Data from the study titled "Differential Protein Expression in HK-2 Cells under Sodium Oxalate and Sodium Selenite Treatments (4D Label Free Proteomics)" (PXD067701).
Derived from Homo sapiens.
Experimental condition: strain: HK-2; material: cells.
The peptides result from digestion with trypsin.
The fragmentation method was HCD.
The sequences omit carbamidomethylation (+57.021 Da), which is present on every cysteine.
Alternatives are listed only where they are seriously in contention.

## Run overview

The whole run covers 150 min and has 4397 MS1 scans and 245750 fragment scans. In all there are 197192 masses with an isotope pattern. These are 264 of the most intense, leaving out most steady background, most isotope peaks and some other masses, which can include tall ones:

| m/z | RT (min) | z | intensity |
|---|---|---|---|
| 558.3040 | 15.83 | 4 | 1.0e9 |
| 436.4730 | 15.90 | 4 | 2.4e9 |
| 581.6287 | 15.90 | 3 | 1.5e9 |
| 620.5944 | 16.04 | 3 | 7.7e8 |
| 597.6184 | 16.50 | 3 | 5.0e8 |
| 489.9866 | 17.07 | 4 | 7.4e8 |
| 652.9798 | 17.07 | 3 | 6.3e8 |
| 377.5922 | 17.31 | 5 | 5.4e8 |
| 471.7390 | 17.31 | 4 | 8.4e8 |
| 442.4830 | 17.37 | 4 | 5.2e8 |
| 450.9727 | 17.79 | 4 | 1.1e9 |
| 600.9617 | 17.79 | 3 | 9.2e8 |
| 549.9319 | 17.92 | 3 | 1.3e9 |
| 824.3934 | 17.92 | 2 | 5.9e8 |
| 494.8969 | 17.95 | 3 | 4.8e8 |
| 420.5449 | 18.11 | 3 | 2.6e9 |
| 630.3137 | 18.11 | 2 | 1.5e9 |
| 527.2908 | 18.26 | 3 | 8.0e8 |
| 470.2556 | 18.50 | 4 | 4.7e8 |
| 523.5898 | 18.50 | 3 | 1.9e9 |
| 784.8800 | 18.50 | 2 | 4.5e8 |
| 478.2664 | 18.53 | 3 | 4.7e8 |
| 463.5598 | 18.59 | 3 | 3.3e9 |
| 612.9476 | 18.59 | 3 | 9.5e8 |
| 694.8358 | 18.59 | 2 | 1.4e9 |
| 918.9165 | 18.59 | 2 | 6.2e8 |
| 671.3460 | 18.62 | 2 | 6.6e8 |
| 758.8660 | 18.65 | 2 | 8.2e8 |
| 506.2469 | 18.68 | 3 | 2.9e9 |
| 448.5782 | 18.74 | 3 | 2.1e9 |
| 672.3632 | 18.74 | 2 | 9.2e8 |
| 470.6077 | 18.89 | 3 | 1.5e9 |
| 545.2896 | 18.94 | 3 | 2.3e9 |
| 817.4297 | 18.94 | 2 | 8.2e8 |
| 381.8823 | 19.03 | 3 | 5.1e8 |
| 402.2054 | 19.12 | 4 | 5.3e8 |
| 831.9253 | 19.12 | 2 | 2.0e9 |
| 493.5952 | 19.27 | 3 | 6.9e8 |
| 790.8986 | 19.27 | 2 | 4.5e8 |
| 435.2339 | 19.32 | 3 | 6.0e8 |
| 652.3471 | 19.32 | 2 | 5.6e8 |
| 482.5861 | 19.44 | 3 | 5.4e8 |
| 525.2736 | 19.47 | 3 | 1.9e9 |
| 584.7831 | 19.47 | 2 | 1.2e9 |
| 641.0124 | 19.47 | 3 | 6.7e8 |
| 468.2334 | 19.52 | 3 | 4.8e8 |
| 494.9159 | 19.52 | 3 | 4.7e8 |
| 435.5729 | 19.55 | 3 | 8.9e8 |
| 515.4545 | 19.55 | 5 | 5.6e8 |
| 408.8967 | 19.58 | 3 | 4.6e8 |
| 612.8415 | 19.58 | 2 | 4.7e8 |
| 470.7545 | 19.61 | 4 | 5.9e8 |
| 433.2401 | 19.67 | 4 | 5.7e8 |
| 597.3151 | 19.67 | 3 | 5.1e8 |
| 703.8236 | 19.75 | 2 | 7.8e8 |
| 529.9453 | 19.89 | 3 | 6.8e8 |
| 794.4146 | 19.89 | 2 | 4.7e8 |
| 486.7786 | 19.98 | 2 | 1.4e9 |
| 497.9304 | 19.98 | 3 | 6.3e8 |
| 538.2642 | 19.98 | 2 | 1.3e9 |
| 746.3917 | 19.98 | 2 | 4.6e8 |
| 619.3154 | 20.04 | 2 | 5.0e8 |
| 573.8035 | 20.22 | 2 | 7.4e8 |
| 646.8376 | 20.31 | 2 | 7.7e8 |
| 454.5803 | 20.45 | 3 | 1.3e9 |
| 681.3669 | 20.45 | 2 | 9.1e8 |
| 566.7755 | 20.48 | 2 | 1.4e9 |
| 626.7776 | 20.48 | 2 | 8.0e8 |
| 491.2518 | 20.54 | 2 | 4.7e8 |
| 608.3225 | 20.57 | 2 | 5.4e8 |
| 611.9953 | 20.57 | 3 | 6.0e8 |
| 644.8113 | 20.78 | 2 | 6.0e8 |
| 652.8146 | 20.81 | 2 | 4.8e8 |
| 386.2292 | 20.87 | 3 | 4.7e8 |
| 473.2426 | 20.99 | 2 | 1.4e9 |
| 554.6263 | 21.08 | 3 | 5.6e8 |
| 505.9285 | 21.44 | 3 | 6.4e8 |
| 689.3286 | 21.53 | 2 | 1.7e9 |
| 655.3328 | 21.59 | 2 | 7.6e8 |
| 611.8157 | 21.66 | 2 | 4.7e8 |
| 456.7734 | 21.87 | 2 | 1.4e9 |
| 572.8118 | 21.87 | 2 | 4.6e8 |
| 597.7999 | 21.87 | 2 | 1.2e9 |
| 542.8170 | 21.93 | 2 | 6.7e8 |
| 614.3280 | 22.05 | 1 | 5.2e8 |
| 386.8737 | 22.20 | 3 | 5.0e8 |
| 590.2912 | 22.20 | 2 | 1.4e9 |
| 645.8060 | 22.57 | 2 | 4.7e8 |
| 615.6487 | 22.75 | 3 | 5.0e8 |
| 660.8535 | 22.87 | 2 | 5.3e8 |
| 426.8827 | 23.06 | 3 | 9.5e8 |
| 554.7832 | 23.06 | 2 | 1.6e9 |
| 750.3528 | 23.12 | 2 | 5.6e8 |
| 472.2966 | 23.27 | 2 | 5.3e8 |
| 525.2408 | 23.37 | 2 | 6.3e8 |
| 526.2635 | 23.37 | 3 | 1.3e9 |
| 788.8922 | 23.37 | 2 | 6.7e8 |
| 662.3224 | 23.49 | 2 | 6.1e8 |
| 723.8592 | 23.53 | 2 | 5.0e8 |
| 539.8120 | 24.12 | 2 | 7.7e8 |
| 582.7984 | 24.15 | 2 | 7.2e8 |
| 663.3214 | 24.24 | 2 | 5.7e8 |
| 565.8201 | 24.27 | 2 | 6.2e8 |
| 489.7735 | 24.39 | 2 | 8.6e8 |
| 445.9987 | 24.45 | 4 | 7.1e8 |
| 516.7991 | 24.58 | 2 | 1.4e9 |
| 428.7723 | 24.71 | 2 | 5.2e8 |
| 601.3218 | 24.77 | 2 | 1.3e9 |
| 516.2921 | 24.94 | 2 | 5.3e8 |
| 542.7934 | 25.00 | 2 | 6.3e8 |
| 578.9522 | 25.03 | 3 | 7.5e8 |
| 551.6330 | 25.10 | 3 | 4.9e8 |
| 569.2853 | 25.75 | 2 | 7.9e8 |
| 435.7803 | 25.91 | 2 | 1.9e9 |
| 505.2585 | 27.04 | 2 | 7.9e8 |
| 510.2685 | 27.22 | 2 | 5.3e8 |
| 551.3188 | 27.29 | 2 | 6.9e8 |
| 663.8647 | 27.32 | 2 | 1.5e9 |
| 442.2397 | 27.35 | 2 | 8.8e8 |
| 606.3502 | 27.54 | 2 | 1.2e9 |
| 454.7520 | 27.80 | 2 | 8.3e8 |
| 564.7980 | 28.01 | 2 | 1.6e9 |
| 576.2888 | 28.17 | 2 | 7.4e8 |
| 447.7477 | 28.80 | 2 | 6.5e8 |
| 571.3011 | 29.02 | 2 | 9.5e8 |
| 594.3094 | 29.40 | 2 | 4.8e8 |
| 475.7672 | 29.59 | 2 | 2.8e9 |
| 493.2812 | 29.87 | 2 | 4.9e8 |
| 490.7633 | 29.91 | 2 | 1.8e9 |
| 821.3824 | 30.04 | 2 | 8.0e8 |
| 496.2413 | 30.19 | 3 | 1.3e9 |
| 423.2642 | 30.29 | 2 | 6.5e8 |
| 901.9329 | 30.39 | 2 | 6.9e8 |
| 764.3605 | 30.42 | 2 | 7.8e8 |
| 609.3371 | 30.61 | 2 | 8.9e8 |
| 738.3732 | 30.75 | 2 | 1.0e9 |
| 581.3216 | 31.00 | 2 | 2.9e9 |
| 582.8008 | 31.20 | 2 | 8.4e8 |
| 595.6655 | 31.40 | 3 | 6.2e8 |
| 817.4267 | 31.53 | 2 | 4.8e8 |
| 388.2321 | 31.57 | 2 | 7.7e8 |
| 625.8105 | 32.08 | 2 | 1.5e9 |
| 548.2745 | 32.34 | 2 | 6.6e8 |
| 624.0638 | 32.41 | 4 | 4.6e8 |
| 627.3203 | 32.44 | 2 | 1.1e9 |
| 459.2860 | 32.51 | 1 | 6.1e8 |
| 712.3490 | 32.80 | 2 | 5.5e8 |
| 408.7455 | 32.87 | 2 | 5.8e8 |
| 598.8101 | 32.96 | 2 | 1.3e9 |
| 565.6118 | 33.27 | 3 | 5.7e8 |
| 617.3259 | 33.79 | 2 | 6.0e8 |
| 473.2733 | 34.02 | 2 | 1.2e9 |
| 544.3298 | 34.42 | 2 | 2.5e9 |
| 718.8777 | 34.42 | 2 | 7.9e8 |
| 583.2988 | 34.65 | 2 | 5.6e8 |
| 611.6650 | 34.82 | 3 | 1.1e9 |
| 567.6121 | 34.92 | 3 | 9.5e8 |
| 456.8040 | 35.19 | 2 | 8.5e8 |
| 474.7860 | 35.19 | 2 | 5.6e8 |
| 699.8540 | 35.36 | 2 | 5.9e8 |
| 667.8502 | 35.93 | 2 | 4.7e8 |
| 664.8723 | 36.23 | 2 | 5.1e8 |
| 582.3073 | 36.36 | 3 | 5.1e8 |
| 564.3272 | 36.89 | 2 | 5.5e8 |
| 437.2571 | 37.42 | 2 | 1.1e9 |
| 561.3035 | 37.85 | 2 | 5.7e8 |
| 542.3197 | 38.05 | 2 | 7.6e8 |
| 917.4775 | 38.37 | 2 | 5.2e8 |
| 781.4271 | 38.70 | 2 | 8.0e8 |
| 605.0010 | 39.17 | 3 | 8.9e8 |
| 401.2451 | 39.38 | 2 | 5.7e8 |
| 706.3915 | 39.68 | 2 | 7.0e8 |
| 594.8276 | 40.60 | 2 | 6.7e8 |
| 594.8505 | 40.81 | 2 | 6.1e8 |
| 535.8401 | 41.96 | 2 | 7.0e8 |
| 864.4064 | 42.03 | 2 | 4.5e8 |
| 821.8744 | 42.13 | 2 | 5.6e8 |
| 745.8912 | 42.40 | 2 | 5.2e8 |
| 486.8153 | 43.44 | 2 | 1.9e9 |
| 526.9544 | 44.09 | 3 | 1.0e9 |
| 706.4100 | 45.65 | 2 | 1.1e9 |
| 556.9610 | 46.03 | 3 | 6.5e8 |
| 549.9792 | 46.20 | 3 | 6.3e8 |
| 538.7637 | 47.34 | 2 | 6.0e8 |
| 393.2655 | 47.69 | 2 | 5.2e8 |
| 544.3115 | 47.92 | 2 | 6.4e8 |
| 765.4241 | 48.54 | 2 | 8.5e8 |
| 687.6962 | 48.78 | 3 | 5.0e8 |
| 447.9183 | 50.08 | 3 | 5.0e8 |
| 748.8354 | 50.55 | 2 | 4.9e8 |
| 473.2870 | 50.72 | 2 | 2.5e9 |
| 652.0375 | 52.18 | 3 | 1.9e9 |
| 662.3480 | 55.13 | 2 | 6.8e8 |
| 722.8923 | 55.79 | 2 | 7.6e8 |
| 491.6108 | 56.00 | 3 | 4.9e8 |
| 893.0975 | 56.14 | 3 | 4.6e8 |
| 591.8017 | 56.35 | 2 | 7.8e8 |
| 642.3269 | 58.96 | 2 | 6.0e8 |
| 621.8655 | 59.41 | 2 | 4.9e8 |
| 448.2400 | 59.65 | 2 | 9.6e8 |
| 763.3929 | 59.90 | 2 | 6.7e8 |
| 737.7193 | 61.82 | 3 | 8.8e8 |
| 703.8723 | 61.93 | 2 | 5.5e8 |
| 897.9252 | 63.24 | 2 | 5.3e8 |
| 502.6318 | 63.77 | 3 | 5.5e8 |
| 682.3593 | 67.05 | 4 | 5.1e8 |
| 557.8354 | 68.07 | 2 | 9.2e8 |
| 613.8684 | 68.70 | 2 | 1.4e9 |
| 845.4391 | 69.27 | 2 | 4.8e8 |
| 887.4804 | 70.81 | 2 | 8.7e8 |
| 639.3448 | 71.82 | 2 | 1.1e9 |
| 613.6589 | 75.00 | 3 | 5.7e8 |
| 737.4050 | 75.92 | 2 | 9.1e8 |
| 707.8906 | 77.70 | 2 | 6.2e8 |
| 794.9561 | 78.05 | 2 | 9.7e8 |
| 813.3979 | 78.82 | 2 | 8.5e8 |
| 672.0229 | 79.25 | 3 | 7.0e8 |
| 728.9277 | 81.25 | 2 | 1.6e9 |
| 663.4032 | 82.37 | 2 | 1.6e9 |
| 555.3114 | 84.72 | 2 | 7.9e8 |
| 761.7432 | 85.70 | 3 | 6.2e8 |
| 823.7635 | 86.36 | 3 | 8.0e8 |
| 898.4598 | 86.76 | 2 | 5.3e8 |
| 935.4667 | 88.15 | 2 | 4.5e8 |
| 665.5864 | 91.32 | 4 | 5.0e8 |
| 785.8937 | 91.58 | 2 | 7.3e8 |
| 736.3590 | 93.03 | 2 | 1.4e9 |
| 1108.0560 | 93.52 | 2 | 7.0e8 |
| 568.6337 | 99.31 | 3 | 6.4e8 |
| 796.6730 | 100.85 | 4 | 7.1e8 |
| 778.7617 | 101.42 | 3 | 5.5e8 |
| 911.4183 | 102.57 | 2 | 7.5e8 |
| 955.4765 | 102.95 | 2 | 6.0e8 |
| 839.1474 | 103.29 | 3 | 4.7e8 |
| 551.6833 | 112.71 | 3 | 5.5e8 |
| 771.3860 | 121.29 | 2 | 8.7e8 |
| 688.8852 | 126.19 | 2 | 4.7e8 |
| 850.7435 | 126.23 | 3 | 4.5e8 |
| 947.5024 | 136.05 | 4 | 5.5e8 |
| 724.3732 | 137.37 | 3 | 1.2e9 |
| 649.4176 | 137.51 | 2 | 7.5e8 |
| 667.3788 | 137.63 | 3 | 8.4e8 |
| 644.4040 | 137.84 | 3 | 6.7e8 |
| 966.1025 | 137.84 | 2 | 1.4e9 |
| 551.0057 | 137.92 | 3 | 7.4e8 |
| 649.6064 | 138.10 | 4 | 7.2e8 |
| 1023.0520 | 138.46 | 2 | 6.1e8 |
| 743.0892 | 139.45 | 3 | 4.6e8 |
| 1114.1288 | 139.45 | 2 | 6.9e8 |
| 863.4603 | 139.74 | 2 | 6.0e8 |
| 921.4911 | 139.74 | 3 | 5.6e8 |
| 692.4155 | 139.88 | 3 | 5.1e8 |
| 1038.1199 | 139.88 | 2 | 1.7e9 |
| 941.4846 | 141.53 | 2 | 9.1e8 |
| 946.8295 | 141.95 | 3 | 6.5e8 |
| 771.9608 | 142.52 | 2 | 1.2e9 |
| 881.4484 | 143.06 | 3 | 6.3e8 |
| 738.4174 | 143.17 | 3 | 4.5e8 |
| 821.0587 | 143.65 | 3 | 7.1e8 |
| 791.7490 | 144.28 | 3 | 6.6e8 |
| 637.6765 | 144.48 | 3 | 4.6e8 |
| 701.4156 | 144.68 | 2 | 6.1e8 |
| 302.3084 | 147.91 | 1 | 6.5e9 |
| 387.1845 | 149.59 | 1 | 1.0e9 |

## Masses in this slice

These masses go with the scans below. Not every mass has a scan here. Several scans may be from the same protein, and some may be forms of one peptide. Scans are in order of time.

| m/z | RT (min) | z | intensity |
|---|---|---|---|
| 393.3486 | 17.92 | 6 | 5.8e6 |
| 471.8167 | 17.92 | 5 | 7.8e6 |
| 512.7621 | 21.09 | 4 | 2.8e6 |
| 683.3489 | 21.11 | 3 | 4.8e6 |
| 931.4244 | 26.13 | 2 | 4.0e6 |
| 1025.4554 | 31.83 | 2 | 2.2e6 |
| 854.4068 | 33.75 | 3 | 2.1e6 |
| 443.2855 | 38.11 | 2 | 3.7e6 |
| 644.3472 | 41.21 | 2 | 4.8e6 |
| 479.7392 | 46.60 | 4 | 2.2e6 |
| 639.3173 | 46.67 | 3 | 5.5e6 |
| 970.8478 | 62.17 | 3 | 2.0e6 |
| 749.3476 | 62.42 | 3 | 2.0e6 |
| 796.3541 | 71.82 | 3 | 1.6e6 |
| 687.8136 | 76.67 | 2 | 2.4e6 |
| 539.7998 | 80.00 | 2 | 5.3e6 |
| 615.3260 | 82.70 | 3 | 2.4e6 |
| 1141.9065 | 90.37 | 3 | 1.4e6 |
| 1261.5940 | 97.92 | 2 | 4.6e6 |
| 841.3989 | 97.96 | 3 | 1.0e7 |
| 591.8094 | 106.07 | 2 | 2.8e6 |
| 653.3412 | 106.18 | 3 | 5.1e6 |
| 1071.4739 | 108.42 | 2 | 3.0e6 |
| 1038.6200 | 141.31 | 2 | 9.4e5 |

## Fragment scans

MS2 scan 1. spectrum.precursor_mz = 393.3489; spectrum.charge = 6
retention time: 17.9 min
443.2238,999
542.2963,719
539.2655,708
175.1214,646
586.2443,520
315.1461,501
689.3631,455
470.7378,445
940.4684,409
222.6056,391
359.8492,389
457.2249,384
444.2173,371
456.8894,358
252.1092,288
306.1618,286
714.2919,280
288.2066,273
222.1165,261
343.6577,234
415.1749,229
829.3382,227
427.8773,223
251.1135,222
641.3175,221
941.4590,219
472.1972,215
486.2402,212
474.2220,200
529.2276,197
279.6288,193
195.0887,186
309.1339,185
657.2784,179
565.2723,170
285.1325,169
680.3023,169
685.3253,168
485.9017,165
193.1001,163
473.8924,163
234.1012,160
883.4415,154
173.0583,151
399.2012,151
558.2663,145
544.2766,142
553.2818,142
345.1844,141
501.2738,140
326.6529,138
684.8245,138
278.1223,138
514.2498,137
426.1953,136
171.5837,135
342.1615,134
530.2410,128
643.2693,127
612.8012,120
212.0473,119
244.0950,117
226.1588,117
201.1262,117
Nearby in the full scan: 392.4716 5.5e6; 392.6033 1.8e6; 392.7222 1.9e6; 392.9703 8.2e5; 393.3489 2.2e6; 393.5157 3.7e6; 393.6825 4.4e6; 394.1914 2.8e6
Peak labels: 175.1214 -> y1, 306.1618 -> y2, 443.2238 -> y3, 222.1165 -> y3 2+, 542.2963 -> y4, 689.3631 -> y5, 345.1844 -> y5 2+, 883.4415 -> y7, 940.4684 -> y8, 470.7378 -> y8 2+, 539.2655 -> y9 2+, 359.8492 -> y9 3+, 612.8012 -> y10 2+, 641.3175 -> y11 2+, 427.8773 -> y11 3+, 684.8245 -> y12 2+, 456.8894 -> y12 3+, 485.9017 -> y13 3+, 252.1092 -> b3, 309.1339 -> b4, 472.1972 -> b5, 529.2276 -> b6, 586.2443 -> b7, 657.2784 -> b8, 714.2919 -> b9, 829.3382 -> b10, 415.1749 -> b10 2+, 426.1953 -> y3-NH3, 234.1012 -> b3-H2O, 173.0583 -> internal GD, 195.0887 -> internal GH, 244.0950 -> internal AGD, 342.1615 -> internal GFH, 457.2249 -> y12 3+ isotope, 486.2402 -> y13 3+ isotope, 685.3253 -> y12 2+ isotope
ID: GGHGYGGAGDASSGFHGGHFVHMR, probability 0.99

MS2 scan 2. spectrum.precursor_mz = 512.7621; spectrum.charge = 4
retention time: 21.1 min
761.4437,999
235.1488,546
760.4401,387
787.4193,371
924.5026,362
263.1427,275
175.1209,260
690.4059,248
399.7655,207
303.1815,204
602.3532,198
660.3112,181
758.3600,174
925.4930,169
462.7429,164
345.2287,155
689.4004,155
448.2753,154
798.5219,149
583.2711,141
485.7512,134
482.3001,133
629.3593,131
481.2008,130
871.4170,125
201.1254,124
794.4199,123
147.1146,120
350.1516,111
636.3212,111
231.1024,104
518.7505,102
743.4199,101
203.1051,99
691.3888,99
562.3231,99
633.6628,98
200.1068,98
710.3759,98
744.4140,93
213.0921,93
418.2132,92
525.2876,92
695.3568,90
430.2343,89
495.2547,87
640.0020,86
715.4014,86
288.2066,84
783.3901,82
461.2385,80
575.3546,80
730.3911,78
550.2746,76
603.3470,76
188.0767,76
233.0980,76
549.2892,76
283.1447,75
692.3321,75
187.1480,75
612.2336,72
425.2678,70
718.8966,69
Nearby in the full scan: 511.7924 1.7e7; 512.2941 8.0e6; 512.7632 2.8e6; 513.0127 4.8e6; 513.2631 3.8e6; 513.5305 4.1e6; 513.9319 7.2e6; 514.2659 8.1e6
Peak labels: 175.1209 -> y1, 303.1815 -> y3, 418.2132 -> y4, 730.3911 -> y7, 787.4193 -> y8, 462.7429 -> y9 2+, 718.8966 -> y14 2+, 525.2876 -> y15 3+, 710.3759 -> y14-NH3 2+, 518.7505 -> b9-NH3 2+, 233.0980 -> a2
ID: MEDVHQTLVAHGQALDAGR, probability 0.90

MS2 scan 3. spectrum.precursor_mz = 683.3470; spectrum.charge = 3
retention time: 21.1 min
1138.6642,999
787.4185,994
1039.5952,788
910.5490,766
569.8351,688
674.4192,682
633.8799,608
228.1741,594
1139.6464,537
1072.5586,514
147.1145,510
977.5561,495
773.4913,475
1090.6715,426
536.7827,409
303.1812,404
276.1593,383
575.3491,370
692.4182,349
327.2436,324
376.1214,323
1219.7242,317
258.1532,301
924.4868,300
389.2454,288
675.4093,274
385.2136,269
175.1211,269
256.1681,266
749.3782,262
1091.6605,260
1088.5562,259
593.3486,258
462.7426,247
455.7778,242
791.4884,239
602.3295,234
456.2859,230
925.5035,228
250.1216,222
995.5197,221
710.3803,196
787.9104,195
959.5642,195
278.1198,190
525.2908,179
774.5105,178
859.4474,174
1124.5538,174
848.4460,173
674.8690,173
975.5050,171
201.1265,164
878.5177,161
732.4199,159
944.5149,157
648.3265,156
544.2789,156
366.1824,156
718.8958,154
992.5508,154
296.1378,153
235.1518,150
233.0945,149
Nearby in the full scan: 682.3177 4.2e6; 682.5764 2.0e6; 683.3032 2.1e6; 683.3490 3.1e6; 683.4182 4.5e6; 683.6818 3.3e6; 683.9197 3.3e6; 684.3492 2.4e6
Same neutral mass as scan 2, in a different charge state and at about the same time. The peaks in common include that scan's y1, y3, y8, y9 2+ and y14 2+.
Peak labels: 175.1211 -> y1, 303.1812 -> y3, 602.3295 -> y6, 787.4185 -> y8, 924.4868 -> y9, 462.7426 -> y9 2+, 995.5197 -> y10, 718.8958 -> y14 2+, 376.1214 -> b3, 1124.5538 -> b10, 710.3803 -> y14-NH3 2+, 233.0945 -> a2
ID: MEDVHQTLVAHGQALDAGR, probability 0.90
Probably mixed in: VKVEHVVSVLEK (2+, m/z 683.42): 147.1145 -> y1, 228.1741 -> b2, 276.1593 -> y2, 327.2436 -> b3, 389.2454 -> y3, 456.2859 -> b4, 575.3491 -> y5, 593.3486 -> b5, 674.4192 -> y6, 692.4182 -> b6, 773.4913 -> y7, 791.4884 -> b7, 878.5177 -> b8, 910.5490 -> y8, 1039.5952 -> y9, 1090.6715 -> b10, 1138.6642 -> y10, 1219.7242 -> b11

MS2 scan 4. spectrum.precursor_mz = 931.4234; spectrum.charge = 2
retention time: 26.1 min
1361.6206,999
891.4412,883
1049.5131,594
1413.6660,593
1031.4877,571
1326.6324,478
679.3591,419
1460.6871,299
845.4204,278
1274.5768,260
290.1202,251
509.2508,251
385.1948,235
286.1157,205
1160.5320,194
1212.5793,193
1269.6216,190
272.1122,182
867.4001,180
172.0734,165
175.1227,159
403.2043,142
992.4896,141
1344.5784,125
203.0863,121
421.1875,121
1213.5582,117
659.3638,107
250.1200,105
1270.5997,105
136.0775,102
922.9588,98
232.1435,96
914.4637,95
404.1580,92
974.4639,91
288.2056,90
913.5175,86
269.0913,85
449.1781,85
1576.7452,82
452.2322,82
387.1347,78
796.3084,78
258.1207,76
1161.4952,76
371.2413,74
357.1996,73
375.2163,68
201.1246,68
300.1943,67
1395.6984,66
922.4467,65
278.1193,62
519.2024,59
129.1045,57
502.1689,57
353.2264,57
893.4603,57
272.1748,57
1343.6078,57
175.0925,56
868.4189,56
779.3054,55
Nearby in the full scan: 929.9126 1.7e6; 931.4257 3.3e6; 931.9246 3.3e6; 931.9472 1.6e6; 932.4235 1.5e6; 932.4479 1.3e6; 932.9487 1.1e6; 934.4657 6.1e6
Peak labels: 175.1227 -> y1, 232.1435 -> y2, 452.2322 -> y4, 509.2508 -> y5, 679.3591 -> y7, 891.4412 -> y9, 992.4896 -> y10, 1049.5131 -> y11, 1212.5793 -> y12, 1326.6324 -> y14, 1413.6660 -> y15, 172.0734 -> b2, 286.1157 -> b3, 449.1781 -> b4, 974.4639 -> y10-H2O, 1031.4877 -> y11-H2O, 269.0913 -> b3-NH3, 796.3084 -> b8-NH3, 258.1207 -> a3, 421.1875 -> a4, 136.0775 -> imm(Y)
ID: GNNYSGGYGTPDGLGGYGR, probability 0.99

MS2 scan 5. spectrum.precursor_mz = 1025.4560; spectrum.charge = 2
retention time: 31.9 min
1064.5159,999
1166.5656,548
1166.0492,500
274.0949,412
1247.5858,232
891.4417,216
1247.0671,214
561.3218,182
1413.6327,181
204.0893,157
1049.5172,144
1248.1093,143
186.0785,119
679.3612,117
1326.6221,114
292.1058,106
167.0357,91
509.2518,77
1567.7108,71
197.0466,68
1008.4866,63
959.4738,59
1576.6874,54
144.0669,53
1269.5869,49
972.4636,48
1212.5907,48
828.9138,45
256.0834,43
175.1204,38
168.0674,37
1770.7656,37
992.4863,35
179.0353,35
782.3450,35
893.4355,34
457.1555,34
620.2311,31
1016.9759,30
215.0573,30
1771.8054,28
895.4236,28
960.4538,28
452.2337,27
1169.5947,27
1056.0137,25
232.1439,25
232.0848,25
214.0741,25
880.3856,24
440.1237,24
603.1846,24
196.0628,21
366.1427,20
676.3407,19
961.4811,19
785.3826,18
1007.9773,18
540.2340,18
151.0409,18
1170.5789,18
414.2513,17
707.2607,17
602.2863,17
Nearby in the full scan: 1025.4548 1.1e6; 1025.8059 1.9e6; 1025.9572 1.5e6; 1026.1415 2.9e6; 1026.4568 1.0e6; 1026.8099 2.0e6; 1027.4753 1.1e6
Against scan 4, the neutral mass is about 188.07 Da heavier. Shared peaks include that scan's y4, y5, y7, y9, y10, y11, y12 and y14.
Peak labels: 175.1204 -> y1, 232.1439 -> y2, 452.2337 -> y4, 509.2518 -> y5, 679.3612 -> y7, 891.4417 -> y9, 992.4863 -> y10, 1049.5172 -> y11, 1212.5907 -> y12, 1269.5869 -> y13, 1326.6221 -> y14, 1413.6327 -> y15, 1576.6874 -> y16, 457.1555 -> b5-NH3, 620.2311 -> b6-NH3, 707.2607 -> b7-NH3
ID: GMGNNYSGGYGTPDGLGGYGR, probability 0.99

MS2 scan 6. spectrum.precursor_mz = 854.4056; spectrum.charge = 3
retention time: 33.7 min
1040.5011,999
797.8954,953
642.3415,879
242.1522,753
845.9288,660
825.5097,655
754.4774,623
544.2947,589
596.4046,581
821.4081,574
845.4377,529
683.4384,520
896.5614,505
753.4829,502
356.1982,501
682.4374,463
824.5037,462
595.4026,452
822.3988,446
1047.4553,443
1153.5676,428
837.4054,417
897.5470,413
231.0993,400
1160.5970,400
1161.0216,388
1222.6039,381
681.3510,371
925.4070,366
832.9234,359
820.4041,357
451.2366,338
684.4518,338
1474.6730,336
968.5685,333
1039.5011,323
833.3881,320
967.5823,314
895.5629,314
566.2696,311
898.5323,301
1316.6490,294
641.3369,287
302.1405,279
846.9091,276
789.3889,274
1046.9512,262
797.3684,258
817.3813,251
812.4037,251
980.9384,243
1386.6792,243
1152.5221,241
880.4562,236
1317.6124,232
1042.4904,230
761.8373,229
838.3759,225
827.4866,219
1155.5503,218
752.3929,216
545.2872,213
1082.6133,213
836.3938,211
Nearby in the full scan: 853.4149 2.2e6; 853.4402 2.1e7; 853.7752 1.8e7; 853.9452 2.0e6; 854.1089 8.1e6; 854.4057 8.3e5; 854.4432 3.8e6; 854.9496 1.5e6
Peak labels: 544.2947 -> y5, 681.3510 -> y6, 752.3929 -> y7, 880.4562 -> y8, 1040.5011 -> y9, 1153.5676 -> y10, 1316.6490 -> y11, 1474.6730 -> y13, 925.4070 -> y16 2+, 1046.9512 -> y18 2+, 242.1522 -> b2, 356.1982 -> b3, 980.9384 -> y17-NH3 2+, 1047.4553 -> y18 2+ isotope
ID: IQNLDQSCQGTYICQAHGPWGK, probability 0.90

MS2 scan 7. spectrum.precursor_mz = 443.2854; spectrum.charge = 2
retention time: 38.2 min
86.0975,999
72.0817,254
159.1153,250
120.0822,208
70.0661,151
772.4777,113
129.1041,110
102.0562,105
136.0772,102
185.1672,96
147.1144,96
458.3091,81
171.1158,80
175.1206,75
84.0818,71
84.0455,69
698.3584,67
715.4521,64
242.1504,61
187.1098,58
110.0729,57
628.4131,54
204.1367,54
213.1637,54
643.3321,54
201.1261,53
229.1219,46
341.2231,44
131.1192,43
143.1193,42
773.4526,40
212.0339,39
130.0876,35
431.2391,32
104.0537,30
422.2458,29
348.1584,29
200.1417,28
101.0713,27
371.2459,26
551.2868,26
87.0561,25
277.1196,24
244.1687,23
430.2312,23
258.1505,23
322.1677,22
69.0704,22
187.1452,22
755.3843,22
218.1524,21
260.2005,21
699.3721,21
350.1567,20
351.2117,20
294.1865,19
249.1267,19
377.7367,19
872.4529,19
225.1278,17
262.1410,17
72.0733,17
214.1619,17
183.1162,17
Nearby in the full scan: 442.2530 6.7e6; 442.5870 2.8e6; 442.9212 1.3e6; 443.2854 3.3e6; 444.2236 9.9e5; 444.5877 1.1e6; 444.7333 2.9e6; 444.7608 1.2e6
Peak labels: 175.1206 -> y1, 458.3091 -> y4, 628.4131 -> y6, 715.4521 -> y7, 772.4777 -> y8, 171.1158 -> b2, 258.1505 -> b3, 377.7367 -> y8-H2O 2+, 143.1193 -> a2, 185.1672 -> internal VL-CO, 213.1637 -> internal VL, 242.1504 -> internal GLA, 341.2231 -> internal GLAV, 72.0817 -> imm(V), 86.0975 -> imm(L/I)
ID: LGSGLAVLR, probability 0.70

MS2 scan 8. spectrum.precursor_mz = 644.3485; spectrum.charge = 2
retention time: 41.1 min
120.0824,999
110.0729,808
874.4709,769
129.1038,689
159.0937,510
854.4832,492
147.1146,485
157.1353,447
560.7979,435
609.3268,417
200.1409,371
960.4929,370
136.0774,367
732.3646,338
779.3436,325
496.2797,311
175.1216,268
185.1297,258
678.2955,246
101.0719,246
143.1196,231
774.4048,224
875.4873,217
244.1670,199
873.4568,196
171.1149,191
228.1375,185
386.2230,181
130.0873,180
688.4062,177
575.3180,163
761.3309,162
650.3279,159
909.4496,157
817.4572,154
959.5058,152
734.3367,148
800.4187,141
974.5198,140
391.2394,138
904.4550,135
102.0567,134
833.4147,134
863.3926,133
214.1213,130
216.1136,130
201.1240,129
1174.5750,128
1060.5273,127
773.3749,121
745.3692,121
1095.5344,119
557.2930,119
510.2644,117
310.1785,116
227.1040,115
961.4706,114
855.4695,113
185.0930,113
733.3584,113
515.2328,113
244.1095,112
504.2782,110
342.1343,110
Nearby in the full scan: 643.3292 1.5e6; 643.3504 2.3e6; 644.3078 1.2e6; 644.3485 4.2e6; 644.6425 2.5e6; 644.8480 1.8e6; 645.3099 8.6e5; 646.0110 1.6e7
Peak labels: 147.1146 -> y1, 575.3180 -> y5, 688.4062 -> y6, 817.4572 -> y7, 874.4709 -> y8, 1174.5750 -> y11, 171.1149 -> b2, 228.1375 -> b3, 129.1038 -> y1-H2O, 130.0873 -> y1-NH3, 800.4187 -> y7-NH3, 143.1196 -> a2, 200.1409 -> a3, 101.0719 -> imm(Q), 102.0567 -> imm(E), 159.0937 -> imm(W)
ID: LGGWGELQNSVK, probability 0.99

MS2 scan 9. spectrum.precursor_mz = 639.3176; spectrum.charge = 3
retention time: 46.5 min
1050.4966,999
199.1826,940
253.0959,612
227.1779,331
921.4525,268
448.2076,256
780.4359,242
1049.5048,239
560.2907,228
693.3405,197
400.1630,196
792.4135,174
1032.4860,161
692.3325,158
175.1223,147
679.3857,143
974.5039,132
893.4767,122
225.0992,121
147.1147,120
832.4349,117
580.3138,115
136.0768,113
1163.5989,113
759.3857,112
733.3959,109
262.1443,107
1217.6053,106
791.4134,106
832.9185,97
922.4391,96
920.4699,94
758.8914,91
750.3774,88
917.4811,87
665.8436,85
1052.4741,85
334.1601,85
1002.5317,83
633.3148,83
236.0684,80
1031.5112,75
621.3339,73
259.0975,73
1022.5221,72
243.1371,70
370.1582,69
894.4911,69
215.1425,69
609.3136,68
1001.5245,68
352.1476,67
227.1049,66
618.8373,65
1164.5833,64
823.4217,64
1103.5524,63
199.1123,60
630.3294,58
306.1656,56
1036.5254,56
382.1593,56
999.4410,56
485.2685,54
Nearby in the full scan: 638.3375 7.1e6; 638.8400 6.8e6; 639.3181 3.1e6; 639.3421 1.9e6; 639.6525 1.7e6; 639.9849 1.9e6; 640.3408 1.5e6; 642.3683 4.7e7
Peak labels: 175.1223 -> y1, 580.3138 -> y4, 679.3857 -> y5, 780.4359 -> y6, 917.4811 -> y7, 974.5039 -> y8, 1103.5524 -> y9, 1217.6053 -> y10, 609.3136 -> y10 2+, 665.8436 -> y11 2+, 758.8914 -> y12 2+, 832.4349 -> y13 2+, 253.0959 -> b2, 400.1630 -> b3, 999.4410 -> b8, 750.3774 -> y12-NH3 2+, 823.4217 -> y13-H2O 2+, 382.1593 -> b3-H2O, 225.0992 -> a2, 633.3148 -> precursor-H2O 3+, 136.0768 -> imm(Y)
ID: DHFWLNEGHTVYLER, probability 0.99

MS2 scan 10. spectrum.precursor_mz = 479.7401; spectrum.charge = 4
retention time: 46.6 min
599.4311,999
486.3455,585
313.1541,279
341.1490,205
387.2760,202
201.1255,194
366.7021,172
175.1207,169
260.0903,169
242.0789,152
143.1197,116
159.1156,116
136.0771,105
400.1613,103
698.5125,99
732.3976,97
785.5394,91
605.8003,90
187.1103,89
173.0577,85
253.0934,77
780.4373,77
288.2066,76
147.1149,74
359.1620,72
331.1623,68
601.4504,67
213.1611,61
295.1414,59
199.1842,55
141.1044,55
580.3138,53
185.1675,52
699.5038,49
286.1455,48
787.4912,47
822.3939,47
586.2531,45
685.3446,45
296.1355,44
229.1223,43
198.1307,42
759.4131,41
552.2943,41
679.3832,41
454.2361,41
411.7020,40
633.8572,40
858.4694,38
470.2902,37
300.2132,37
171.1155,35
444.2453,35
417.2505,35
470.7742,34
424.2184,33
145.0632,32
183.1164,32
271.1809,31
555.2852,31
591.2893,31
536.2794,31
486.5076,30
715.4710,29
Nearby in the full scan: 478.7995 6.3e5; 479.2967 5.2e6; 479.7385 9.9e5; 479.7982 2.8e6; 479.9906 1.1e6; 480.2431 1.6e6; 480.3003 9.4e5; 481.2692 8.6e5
Same neutral mass as scan 9, at another charge and at about the same time. The peaks in common include scan 9's b2, b3, y1, y4, y5 and y6.
Peak labels: 175.1207 -> y1, 417.2505 -> y3, 580.3138 -> y4, 679.3832 -> y5, 780.4373 -> y6, 555.2852 -> y13 3+, 253.0934 -> b2, 400.1613 -> b3, 586.2531 -> b4, 136.0771 -> imm(Y)
ID: DHFWLNEGHTVYLER, probability 0.85

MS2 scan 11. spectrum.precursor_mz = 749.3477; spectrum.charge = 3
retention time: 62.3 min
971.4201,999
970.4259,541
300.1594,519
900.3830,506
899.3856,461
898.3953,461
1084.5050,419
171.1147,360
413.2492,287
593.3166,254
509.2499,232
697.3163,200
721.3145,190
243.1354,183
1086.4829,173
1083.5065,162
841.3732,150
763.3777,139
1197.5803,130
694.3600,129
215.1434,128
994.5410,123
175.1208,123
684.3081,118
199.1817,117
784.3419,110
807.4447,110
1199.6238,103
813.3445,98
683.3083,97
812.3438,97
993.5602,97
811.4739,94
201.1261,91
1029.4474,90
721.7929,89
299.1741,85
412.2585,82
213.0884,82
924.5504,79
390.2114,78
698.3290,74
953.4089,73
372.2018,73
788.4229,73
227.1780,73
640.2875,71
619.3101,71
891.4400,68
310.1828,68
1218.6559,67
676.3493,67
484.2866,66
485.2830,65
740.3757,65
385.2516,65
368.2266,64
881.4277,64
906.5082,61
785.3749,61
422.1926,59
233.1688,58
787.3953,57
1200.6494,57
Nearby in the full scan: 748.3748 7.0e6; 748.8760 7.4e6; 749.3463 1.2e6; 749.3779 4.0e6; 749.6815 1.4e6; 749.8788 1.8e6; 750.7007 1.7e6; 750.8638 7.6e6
Peak labels: 175.1208 -> y1, 509.2499 -> y5, 640.2875 -> y6, 697.3163 -> y7, 784.3419 -> y8, 841.3732 -> y9, 898.3953 -> y10, 1029.4474 -> y11, 721.3145 -> y17 2+, 243.1354 -> b2, 390.2114 -> b3, 372.2018 -> b3-H2O, 485.2830 -> b4-H2O, 787.3953 -> b7-H2O, 215.1434 -> a2
ID: ELFLNSTPGGGSGMGGSGMGGYGR, probability 0.90

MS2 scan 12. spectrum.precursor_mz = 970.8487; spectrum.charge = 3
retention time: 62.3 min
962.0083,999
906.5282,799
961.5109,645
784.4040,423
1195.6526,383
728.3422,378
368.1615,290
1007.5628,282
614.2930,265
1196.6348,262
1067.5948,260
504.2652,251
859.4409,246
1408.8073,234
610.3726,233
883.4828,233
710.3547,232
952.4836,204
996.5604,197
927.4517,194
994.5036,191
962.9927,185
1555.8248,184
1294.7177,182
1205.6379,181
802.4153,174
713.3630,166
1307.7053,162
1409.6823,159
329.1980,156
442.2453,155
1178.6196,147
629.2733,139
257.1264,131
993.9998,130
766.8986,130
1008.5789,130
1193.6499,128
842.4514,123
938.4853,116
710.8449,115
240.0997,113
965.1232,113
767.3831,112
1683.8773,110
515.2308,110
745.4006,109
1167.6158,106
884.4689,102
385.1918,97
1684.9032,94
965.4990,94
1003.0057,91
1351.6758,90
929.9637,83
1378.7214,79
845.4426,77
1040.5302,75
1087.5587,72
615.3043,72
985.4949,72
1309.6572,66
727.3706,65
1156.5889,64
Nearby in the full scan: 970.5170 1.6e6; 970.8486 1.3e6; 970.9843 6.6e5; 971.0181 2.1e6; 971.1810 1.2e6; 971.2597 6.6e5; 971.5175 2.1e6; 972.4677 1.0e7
Peak labels: 329.1980 -> y3, 610.3726 -> y6, 906.5282 -> y9, 1007.5628 -> y10, 1193.6499 -> y11, 1307.7053 -> y12, 1378.7214 -> y13, 929.9637 -> y17 2+, 842.4514 -> b7, 1167.6158 -> b10, 710.3547 -> b12 2+, 766.8986 -> b13 2+, 802.4153 -> b14 2+, 859.4409 -> b15 2+, 952.4836 -> b16 2+, 1003.0057 -> b17 2+, 993.9998 -> b17-H2O 2+, 994.5036 -> b17-NH3 2+, 385.1918 -> internal WTP
ID: LEQEVSRPIDHDLANWTPAQPLAPGR, probability 0.90
Probably mixed in: QQQFNVQALVAVGDHASK (2+, m/z 970.52): 257.1264 -> b2, 442.2453 -> y4, 614.2930 -> y6, 713.3630 -> y7, 784.4040 -> y8, 996.5604 -> y10, 1067.5948 -> y11, 1195.6526 -> y12

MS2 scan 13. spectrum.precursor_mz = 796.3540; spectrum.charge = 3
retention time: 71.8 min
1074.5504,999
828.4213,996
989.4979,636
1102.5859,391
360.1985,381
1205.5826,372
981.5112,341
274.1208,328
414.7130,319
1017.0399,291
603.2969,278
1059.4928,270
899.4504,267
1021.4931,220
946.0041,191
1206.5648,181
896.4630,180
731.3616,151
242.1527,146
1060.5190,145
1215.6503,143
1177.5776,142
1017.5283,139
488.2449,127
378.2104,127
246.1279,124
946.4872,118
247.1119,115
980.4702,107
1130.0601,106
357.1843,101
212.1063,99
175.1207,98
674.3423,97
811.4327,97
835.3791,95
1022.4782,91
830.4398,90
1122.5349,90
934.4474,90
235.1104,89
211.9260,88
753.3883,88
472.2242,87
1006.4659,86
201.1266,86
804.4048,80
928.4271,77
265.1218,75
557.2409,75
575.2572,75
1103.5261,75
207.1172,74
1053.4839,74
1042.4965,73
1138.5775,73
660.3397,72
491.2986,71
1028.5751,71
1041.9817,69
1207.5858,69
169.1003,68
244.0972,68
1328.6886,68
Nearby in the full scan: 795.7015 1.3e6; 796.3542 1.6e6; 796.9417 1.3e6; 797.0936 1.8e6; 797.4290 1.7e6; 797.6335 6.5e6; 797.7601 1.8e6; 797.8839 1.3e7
Peak labels: 175.1207 -> y1, 360.1985 -> y3, 674.3423 -> y5, 731.3616 -> y6, 828.4213 -> y7, 414.7130 -> y7 2+, 899.4504 -> y8, 1059.4928 -> y9, 575.2572 -> b5, 557.2409 -> b5-H2O
ID: ESPNFESYTCLCAPGWQGQR, probability 0.90

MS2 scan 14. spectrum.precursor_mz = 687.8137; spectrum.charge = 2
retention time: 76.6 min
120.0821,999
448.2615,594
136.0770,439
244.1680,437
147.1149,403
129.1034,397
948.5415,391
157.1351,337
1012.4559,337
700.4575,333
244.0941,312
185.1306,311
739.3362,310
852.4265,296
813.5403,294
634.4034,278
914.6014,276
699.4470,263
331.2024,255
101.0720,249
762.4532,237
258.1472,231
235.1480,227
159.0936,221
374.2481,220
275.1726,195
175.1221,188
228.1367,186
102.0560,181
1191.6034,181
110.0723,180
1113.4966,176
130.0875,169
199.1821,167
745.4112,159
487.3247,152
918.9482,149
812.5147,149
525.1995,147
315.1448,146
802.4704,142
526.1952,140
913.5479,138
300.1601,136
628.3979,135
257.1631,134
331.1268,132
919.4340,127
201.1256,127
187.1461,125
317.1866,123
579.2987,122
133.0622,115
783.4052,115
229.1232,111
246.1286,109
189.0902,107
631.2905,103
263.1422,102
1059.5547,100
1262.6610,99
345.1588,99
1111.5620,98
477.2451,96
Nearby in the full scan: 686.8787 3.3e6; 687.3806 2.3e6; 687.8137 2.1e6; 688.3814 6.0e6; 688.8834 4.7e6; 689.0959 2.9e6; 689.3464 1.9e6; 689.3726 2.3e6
Peak labels: 147.1149 -> y1, 448.2615 -> y4, 579.2987 -> y5, 739.3362 -> y6, 852.4265 -> y7, 1012.4559 -> y8, 1113.4966 -> y9, 129.1034 -> y1-H2O, 130.0875 -> y1-NH3, 345.1588 -> b4-H2O, 120.0821 -> imm(F)
ID: GGFTCLCMPGFK, probability 0.99

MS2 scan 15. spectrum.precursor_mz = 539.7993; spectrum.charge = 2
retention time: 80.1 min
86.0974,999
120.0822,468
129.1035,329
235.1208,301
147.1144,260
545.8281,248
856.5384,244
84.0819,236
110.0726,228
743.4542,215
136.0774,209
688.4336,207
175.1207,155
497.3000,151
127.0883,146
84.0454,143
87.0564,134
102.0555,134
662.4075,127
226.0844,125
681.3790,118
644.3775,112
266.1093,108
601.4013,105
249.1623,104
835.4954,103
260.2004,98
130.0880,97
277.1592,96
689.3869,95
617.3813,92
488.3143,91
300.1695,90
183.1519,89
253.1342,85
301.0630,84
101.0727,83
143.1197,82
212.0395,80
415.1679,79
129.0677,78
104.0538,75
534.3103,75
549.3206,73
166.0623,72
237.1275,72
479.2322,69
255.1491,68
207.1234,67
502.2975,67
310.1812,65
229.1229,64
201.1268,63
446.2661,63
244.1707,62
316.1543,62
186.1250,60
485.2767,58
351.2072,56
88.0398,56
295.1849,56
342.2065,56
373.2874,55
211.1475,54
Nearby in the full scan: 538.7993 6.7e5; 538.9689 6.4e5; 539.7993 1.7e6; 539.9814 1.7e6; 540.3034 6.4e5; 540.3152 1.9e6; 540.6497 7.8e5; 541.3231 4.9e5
Peak labels: 147.1144 -> y1, 260.2004 -> y2, 373.2874 -> y3, 488.3143 -> y4, 601.4013 -> y5, 688.4336 -> y6, 835.4954 -> y7, 129.1035 -> y1-H2O, 130.0880 -> y1-NH3, 226.0844 -> b2-H2O, 102.0555 -> a1, 316.1543 -> internal SLD, 342.2065 -> internal LDL, 84.0454 -> imm(E-H2O), 84.0819 -> imm(K-NH3), 86.0974 -> imm(L/I), 87.0564 -> imm(N), 88.0398 -> imm(D), 120.0822 -> imm(F)
ID: ENFSLDLLK, probability 0.99

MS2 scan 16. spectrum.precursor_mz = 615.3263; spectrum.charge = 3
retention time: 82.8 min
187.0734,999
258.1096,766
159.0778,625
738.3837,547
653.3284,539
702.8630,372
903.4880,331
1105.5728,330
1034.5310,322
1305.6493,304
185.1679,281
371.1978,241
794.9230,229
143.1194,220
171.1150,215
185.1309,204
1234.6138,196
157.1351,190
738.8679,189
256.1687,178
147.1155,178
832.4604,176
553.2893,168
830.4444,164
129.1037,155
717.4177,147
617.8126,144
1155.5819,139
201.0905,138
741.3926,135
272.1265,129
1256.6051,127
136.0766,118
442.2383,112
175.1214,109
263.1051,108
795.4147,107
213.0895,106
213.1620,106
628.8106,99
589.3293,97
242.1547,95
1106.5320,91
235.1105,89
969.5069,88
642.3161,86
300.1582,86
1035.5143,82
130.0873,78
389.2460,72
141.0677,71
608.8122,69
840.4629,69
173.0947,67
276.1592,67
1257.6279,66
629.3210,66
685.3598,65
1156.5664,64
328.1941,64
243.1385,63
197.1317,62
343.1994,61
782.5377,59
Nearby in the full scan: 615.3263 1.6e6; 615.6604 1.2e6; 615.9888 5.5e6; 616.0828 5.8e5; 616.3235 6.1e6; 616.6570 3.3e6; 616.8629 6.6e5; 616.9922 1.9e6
Peak labels: 175.1214 -> y1, 642.3161 -> y5, 741.3926 -> y6, 371.1978 -> y6 2+, 840.4629 -> y7, 969.5069 -> y8, 1155.5819 -> y10, 1256.6051 -> y11, 628.8106 -> y11 2+, 685.3598 -> y12 2+, 213.1620 -> b2, 328.1941 -> b3, 185.1679 -> a2
ID: LVDFLTGEEVVCHVAR, probability 0.90

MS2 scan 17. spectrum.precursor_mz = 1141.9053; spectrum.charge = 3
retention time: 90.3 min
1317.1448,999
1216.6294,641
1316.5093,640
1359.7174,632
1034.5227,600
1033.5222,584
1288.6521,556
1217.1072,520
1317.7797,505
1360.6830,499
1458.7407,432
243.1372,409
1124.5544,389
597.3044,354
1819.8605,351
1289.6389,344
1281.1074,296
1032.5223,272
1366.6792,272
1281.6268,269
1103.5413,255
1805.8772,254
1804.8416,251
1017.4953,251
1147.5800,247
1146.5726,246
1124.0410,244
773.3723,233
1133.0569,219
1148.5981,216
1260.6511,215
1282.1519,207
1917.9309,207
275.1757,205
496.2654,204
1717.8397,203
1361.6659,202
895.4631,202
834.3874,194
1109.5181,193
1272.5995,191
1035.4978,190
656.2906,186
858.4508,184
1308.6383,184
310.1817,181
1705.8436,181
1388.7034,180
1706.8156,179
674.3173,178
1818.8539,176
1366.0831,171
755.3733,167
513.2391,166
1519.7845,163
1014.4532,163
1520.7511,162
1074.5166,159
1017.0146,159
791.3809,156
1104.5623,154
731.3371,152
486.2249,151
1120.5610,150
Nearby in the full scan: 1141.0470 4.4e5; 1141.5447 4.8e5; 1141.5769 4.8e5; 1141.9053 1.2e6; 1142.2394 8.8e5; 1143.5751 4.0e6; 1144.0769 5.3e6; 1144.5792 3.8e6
Peak labels: 310.1817 -> y2, 496.2654 -> y3, 597.3044 -> y4, 1033.5222 -> y8, 1104.5623 -> y9, 1289.6389 -> y11, 1360.6830 -> y12, 1805.8772 -> y16, 1017.4953 -> y18 2+, 1124.5544 -> y20 2+, 1217.1072 -> y22 2+, 1281.6268 -> y23 2+, 1317.1448 -> y24 2+, 1366.6792 -> y25 2+, 243.1372 -> b2, 791.3809 -> b8, 1705.8436 -> b17, 1272.5995 -> y11-NH3, 1308.6383 -> y24-NH3 2+, 486.2249 -> b5-H2O, 674.3173 -> b7-H2O, 773.3723 -> b8-H2O, 1034.5227 -> y8 isotope
ID: IESSSSTVAEGQTLDLSCVVAGQAHAQ(+0.98)VTWYK, probability 0.65; else IESSSSTVAEGQTLDLSCVVAGQ(+0.98)AHAQVTWYK, probability 0.15

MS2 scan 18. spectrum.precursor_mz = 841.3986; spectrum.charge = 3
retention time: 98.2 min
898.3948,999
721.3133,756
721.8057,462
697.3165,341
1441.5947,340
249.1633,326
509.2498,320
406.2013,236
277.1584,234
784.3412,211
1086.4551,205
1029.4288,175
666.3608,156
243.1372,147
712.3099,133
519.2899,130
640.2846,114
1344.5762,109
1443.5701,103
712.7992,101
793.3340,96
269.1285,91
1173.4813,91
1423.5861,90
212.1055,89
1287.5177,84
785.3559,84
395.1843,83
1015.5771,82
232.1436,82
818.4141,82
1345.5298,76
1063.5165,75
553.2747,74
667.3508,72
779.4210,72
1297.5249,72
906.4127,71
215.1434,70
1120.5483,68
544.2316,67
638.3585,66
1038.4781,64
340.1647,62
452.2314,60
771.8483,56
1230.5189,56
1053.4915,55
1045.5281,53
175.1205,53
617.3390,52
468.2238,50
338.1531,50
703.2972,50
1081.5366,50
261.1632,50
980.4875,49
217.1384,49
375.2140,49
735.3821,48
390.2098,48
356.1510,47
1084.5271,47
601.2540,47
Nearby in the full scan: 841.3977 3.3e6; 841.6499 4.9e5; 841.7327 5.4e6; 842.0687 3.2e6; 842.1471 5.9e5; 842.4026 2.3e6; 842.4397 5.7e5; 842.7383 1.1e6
Against scan 11, the neutral mass is about 276.15 Da heavier. The peaks in common include scan 11's y1, y5, y6, y7, y8, y10, y11 and y17 2+. Shifted by that mass: scan 11's b2 to 519.2899 (b4 here), b3 to 666.3608 (b5 here).
Peak labels: 175.1205 -> y1, 232.1436 -> y2, 452.2314 -> y4, 509.2498 -> y5, 640.2846 -> y6, 697.3165 -> y7, 784.3412 -> y8, 898.3948 -> y10, 1029.4288 -> y11, 1086.4551 -> y12, 1173.4813 -> y13, 1230.5189 -> y14, 1287.5177 -> y15, 1344.5762 -> y16, 1441.5947 -> y17, 721.3133 -> y17 2+, 277.1584 -> b2, 406.2013 -> b3, 519.2899 -> b4, 666.3608 -> b5, 779.4210 -> b6, 1081.5366 -> b9, 1423.5861 -> y17-H2O, 712.3099 -> y17-H2O 2+, 712.7992 -> y17-NH3 2+, 249.1633 -> a2, 638.3585 -> a5, 212.1055 -> internal PGG, 243.1372 -> internal IE, 261.1632 -> internal LF, 269.1285 -> internal PGGG
ID: YIELFLNSTPGGGSGMGGSGMGGYGR, probability 0.99

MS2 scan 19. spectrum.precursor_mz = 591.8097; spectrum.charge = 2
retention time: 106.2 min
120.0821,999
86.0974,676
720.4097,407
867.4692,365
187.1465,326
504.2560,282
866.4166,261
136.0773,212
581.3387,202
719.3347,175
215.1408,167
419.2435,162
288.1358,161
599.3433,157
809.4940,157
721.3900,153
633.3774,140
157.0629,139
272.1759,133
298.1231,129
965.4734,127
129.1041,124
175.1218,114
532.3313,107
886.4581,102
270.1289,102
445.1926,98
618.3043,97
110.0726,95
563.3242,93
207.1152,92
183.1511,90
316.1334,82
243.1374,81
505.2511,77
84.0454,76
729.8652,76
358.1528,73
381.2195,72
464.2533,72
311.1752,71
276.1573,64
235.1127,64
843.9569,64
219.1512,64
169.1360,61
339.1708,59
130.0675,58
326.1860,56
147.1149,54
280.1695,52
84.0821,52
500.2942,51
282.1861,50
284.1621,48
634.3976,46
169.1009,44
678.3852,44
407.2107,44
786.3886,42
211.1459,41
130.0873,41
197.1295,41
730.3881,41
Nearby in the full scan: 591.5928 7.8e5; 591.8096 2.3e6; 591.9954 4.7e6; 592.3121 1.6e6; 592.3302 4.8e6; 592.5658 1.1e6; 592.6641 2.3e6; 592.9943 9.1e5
Peak labels: 175.1218 -> y1, 272.1759 -> y2, 419.2435 -> y3, 532.3313 -> y4, 633.3774 -> y5, 720.4097 -> y6, 867.4692 -> y7, 316.1334 -> b2, 298.1231 -> b2-H2O, 445.1926 -> b3-H2O, 288.1358 -> a2, 187.1465 -> internal TL-CO, 197.1295 -> internal TL-H2O, 207.1152 -> internal FS-CO, 215.1408 -> internal TL, 235.1127 -> internal FS, 84.0454 -> imm(E-H2O), 86.0974 -> imm(L/I), 120.0821 -> imm(F)
ID: EWFSTLFPR, probability 0.99

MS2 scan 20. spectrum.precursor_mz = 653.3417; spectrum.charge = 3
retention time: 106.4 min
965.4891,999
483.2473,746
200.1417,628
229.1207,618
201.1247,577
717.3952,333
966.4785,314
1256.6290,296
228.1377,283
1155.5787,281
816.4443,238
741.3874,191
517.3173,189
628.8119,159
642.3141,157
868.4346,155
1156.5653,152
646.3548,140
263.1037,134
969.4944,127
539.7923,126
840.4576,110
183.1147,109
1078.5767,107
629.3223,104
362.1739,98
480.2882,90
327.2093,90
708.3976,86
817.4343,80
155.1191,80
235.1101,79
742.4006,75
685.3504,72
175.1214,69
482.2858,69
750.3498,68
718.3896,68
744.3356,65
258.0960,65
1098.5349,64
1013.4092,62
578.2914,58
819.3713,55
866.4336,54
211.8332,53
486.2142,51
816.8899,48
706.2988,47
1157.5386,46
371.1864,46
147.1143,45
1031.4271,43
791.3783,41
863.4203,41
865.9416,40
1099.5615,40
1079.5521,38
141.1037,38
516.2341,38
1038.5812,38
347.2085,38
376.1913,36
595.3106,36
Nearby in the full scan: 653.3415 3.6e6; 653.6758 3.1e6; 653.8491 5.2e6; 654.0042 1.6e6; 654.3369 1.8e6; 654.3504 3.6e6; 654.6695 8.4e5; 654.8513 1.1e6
Relative to scan 16, this peptide measures about 114.05 Da heavier. The peaks in common include that scan's y5, y6, y7, y8, y10, y11, y11 2+ and y12 2+. Shifted by that mass: scan 16's b2 to 327.2093 (b3 here).
Peak labels: 175.1214 -> y1, 482.2858 -> y4, 642.3141 -> y5, 741.3874 -> y6, 840.4576 -> y7, 969.4944 -> y8, 1098.5349 -> y9, 1155.5787 -> y10, 578.2914 -> y10 2+, 1256.6290 -> y11, 628.8119 -> y11 2+, 685.3504 -> y12 2+, 865.9416 -> y15 2+, 228.1377 -> b2, 327.2093 -> b3, 200.1417 -> a2, 362.1739 -> internal VDF, 376.1913 -> internal DFL
ID: NLVDFLTGEEVVCHVAR, probability 0.99
Probably mixed in: DTNGENIAESLVAEGLATR (3+, m/z 654.00): 347.2085 -> y3, 517.3173 -> y5, 646.3548 -> y6, 717.3952 -> y7

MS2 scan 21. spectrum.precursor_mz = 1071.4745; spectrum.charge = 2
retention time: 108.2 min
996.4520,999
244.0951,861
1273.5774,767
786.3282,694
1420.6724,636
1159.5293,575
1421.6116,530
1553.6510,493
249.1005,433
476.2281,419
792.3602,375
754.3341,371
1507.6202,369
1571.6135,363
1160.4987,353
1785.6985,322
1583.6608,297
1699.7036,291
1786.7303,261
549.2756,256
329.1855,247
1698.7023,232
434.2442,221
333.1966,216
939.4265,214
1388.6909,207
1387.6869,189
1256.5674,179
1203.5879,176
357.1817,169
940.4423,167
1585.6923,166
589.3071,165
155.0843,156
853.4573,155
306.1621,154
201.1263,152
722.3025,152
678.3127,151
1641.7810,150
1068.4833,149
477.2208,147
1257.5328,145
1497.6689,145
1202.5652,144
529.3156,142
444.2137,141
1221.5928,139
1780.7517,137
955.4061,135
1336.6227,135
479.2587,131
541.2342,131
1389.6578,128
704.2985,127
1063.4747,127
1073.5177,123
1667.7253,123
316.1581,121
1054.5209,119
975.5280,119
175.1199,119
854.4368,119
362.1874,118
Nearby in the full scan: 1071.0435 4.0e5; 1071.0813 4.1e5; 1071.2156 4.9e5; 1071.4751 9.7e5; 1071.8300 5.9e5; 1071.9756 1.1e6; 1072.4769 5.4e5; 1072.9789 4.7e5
Peak labels: 333.1966 -> y2, 434.2442 -> y3, 549.2756 -> y4, 678.3127 -> y5, 792.3602 -> y6, 939.4265 -> y7, 996.4520 -> y8, 1159.5293 -> y9, 1273.5774 -> y10, 1583.6608 -> y12, 1698.7023 -> y13, 244.0951 -> b3, 357.1817 -> b4, 444.2137 -> b5, 722.3025 -> b7, 541.2342 -> b6-H2O, 704.2985 -> b7-H2O, 329.1855 -> a4, 1699.7036 -> y13 isotope
ID: GADLSDYFNYGFNEDTWK, probability 0.99

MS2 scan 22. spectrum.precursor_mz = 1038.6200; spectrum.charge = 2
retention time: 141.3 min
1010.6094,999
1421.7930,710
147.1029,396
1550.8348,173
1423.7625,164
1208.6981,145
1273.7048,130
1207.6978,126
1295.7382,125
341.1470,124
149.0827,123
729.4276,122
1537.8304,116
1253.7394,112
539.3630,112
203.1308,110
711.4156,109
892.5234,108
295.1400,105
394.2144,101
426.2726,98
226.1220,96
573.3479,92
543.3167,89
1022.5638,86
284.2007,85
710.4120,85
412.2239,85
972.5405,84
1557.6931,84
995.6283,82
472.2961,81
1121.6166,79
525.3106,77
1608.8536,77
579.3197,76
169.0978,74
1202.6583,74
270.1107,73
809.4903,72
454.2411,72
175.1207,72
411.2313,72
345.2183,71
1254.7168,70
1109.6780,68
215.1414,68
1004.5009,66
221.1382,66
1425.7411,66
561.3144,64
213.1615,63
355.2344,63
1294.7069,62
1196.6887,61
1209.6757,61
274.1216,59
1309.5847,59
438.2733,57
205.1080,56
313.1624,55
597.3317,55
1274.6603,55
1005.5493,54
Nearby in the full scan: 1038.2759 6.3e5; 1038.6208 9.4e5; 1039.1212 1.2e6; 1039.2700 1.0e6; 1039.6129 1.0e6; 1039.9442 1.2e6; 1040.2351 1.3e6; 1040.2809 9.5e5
Peak labels: 175.1207 -> y1, 472.2961 -> y4, 573.3479 -> y5, 729.4276 -> y7, 1010.6094 -> y10, 1109.6780 -> y11, 1196.6887 -> y12, 1253.7394 -> y13, 1421.7930 -> y15, 711.4156 -> y15 2+, 1550.8348 -> y16, 213.1615 -> b2, 226.1220 -> internal PAG, 412.2239 -> internal PAGSV, 438.2733 -> internal PALGV
ID: VLVTIEPAGSVPALGVTPTVR, probability 0.99

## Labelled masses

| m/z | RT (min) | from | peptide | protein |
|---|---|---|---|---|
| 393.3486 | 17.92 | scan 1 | GGHGYGGAGDASSGFHGGHFVHMR | HNRNPH3 |
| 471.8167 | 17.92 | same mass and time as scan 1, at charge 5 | GGHGYGGAGDASSGFHGGHFVHMR | HNRNPH3 |
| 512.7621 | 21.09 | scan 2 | MEDVHQTLVAHGQALDAGR | BCAR1 |
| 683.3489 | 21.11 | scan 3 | MEDVHQTLVAHGQALDAGR | BCAR1 |
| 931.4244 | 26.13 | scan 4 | GNNYSGGYGTPDGLGGYGR | HNRNPH3 |
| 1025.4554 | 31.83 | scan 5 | GMGNNYSGGYGTPDGLGGYGR | HNRNPH3 |
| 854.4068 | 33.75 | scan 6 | IQNLDQSCQGTYICQAHGPWGK | HSPG2 |
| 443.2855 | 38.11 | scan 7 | LGSGLAVLR (uncertain) | HSPG2, if the peptide is right |
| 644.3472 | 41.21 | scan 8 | LGGWGELQNSVK | LTA4H |
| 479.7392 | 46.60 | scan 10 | DHFWLNEGHTVYLER | LTA4H |
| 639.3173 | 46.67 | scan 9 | DHFWLNEGHTVYLER | LTA4H |
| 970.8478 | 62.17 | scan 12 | LEQEVSRPIDHDLANWTPAQPLAPGR | BCAR1 |
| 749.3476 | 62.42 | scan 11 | ELFLNSTPGGGSGMGGSGMGGYGR | HNRNPH3 |
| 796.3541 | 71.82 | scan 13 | ESPNFESYTCLCAPGWQGQR | NOTCH2 |
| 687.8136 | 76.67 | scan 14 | GGFTCLCMPGFK | NOTCH2 |
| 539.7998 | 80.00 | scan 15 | ENFSLDLLK | MRPL44 |
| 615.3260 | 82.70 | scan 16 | LVDFLTGEEVVCHVAR | MRPL44 |
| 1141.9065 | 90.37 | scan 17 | IESSSSTVAEGQTLDLSCVVAGQAHAQ(+0.98)VTWYK (uncertain) | HSPG2, if the peptide is right |
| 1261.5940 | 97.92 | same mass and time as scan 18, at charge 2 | YIELFLNSTPGGGSGMGGSGMGGYGR | HNRNPH3 |
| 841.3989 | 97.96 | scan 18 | YIELFLNSTPGGGSGMGGSGMGGYGR | HNRNPH3 |
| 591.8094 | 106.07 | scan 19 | EWFSTLFPR | PRPF38B |
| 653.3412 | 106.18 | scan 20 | NLVDFLTGEEVVCHVAR | MRPL44 |
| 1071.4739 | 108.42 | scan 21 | GADLSDYFNYGFNEDTWK | FIP1L1 |
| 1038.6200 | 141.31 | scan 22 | VLVTIEPAGSVPALGVTPTVR | HSPG2 |

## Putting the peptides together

- Scans 1, 4, 5, 11 and 18: 5 peptides of Heterogeneous nuclear ribonucleoprotein H3 (HNRNPH3, P31942). These scans cover residues 177-200, 262-287 and 303-323 of its 346 residues.
- Scans 2, 3 and 12: 2 peptides of Breast cancer anti-estrogen resistance protein 1 (BCAR1, P56945). These scans cover residues 548-566 and 707-732 of its 870 residues.
- Scans 6 and 22: 2 peptides of Basement membrane-specific heparan sulfate proteoglycan core protein (HSPG2, P98160). These scans cover residues 2420-2440 and 3453-3474 of its 4391 residues. Scans 7 and 17 may belong here too.
- Scans 8, 9 and 10: 2 peptides of Leukotriene A-4 hydrolase (LTA4H, P09960). These scans cover residues 313-327 and 344-355 of its 611 residues.
- Scans 13 and 14: 2 peptides of Neurogenic locus notch homolog protein 2 (NOTCH2, Q04721). These scans cover residues 476-487 and 850-869 of its 2471 residues.
- Scans 15, 16 and 20: 3 peptides of Large ribosomal subunit protein mL44 (MRPL44, Q9H9J2). These scans cover residues 81-89 and 155-171 of its 332 residues.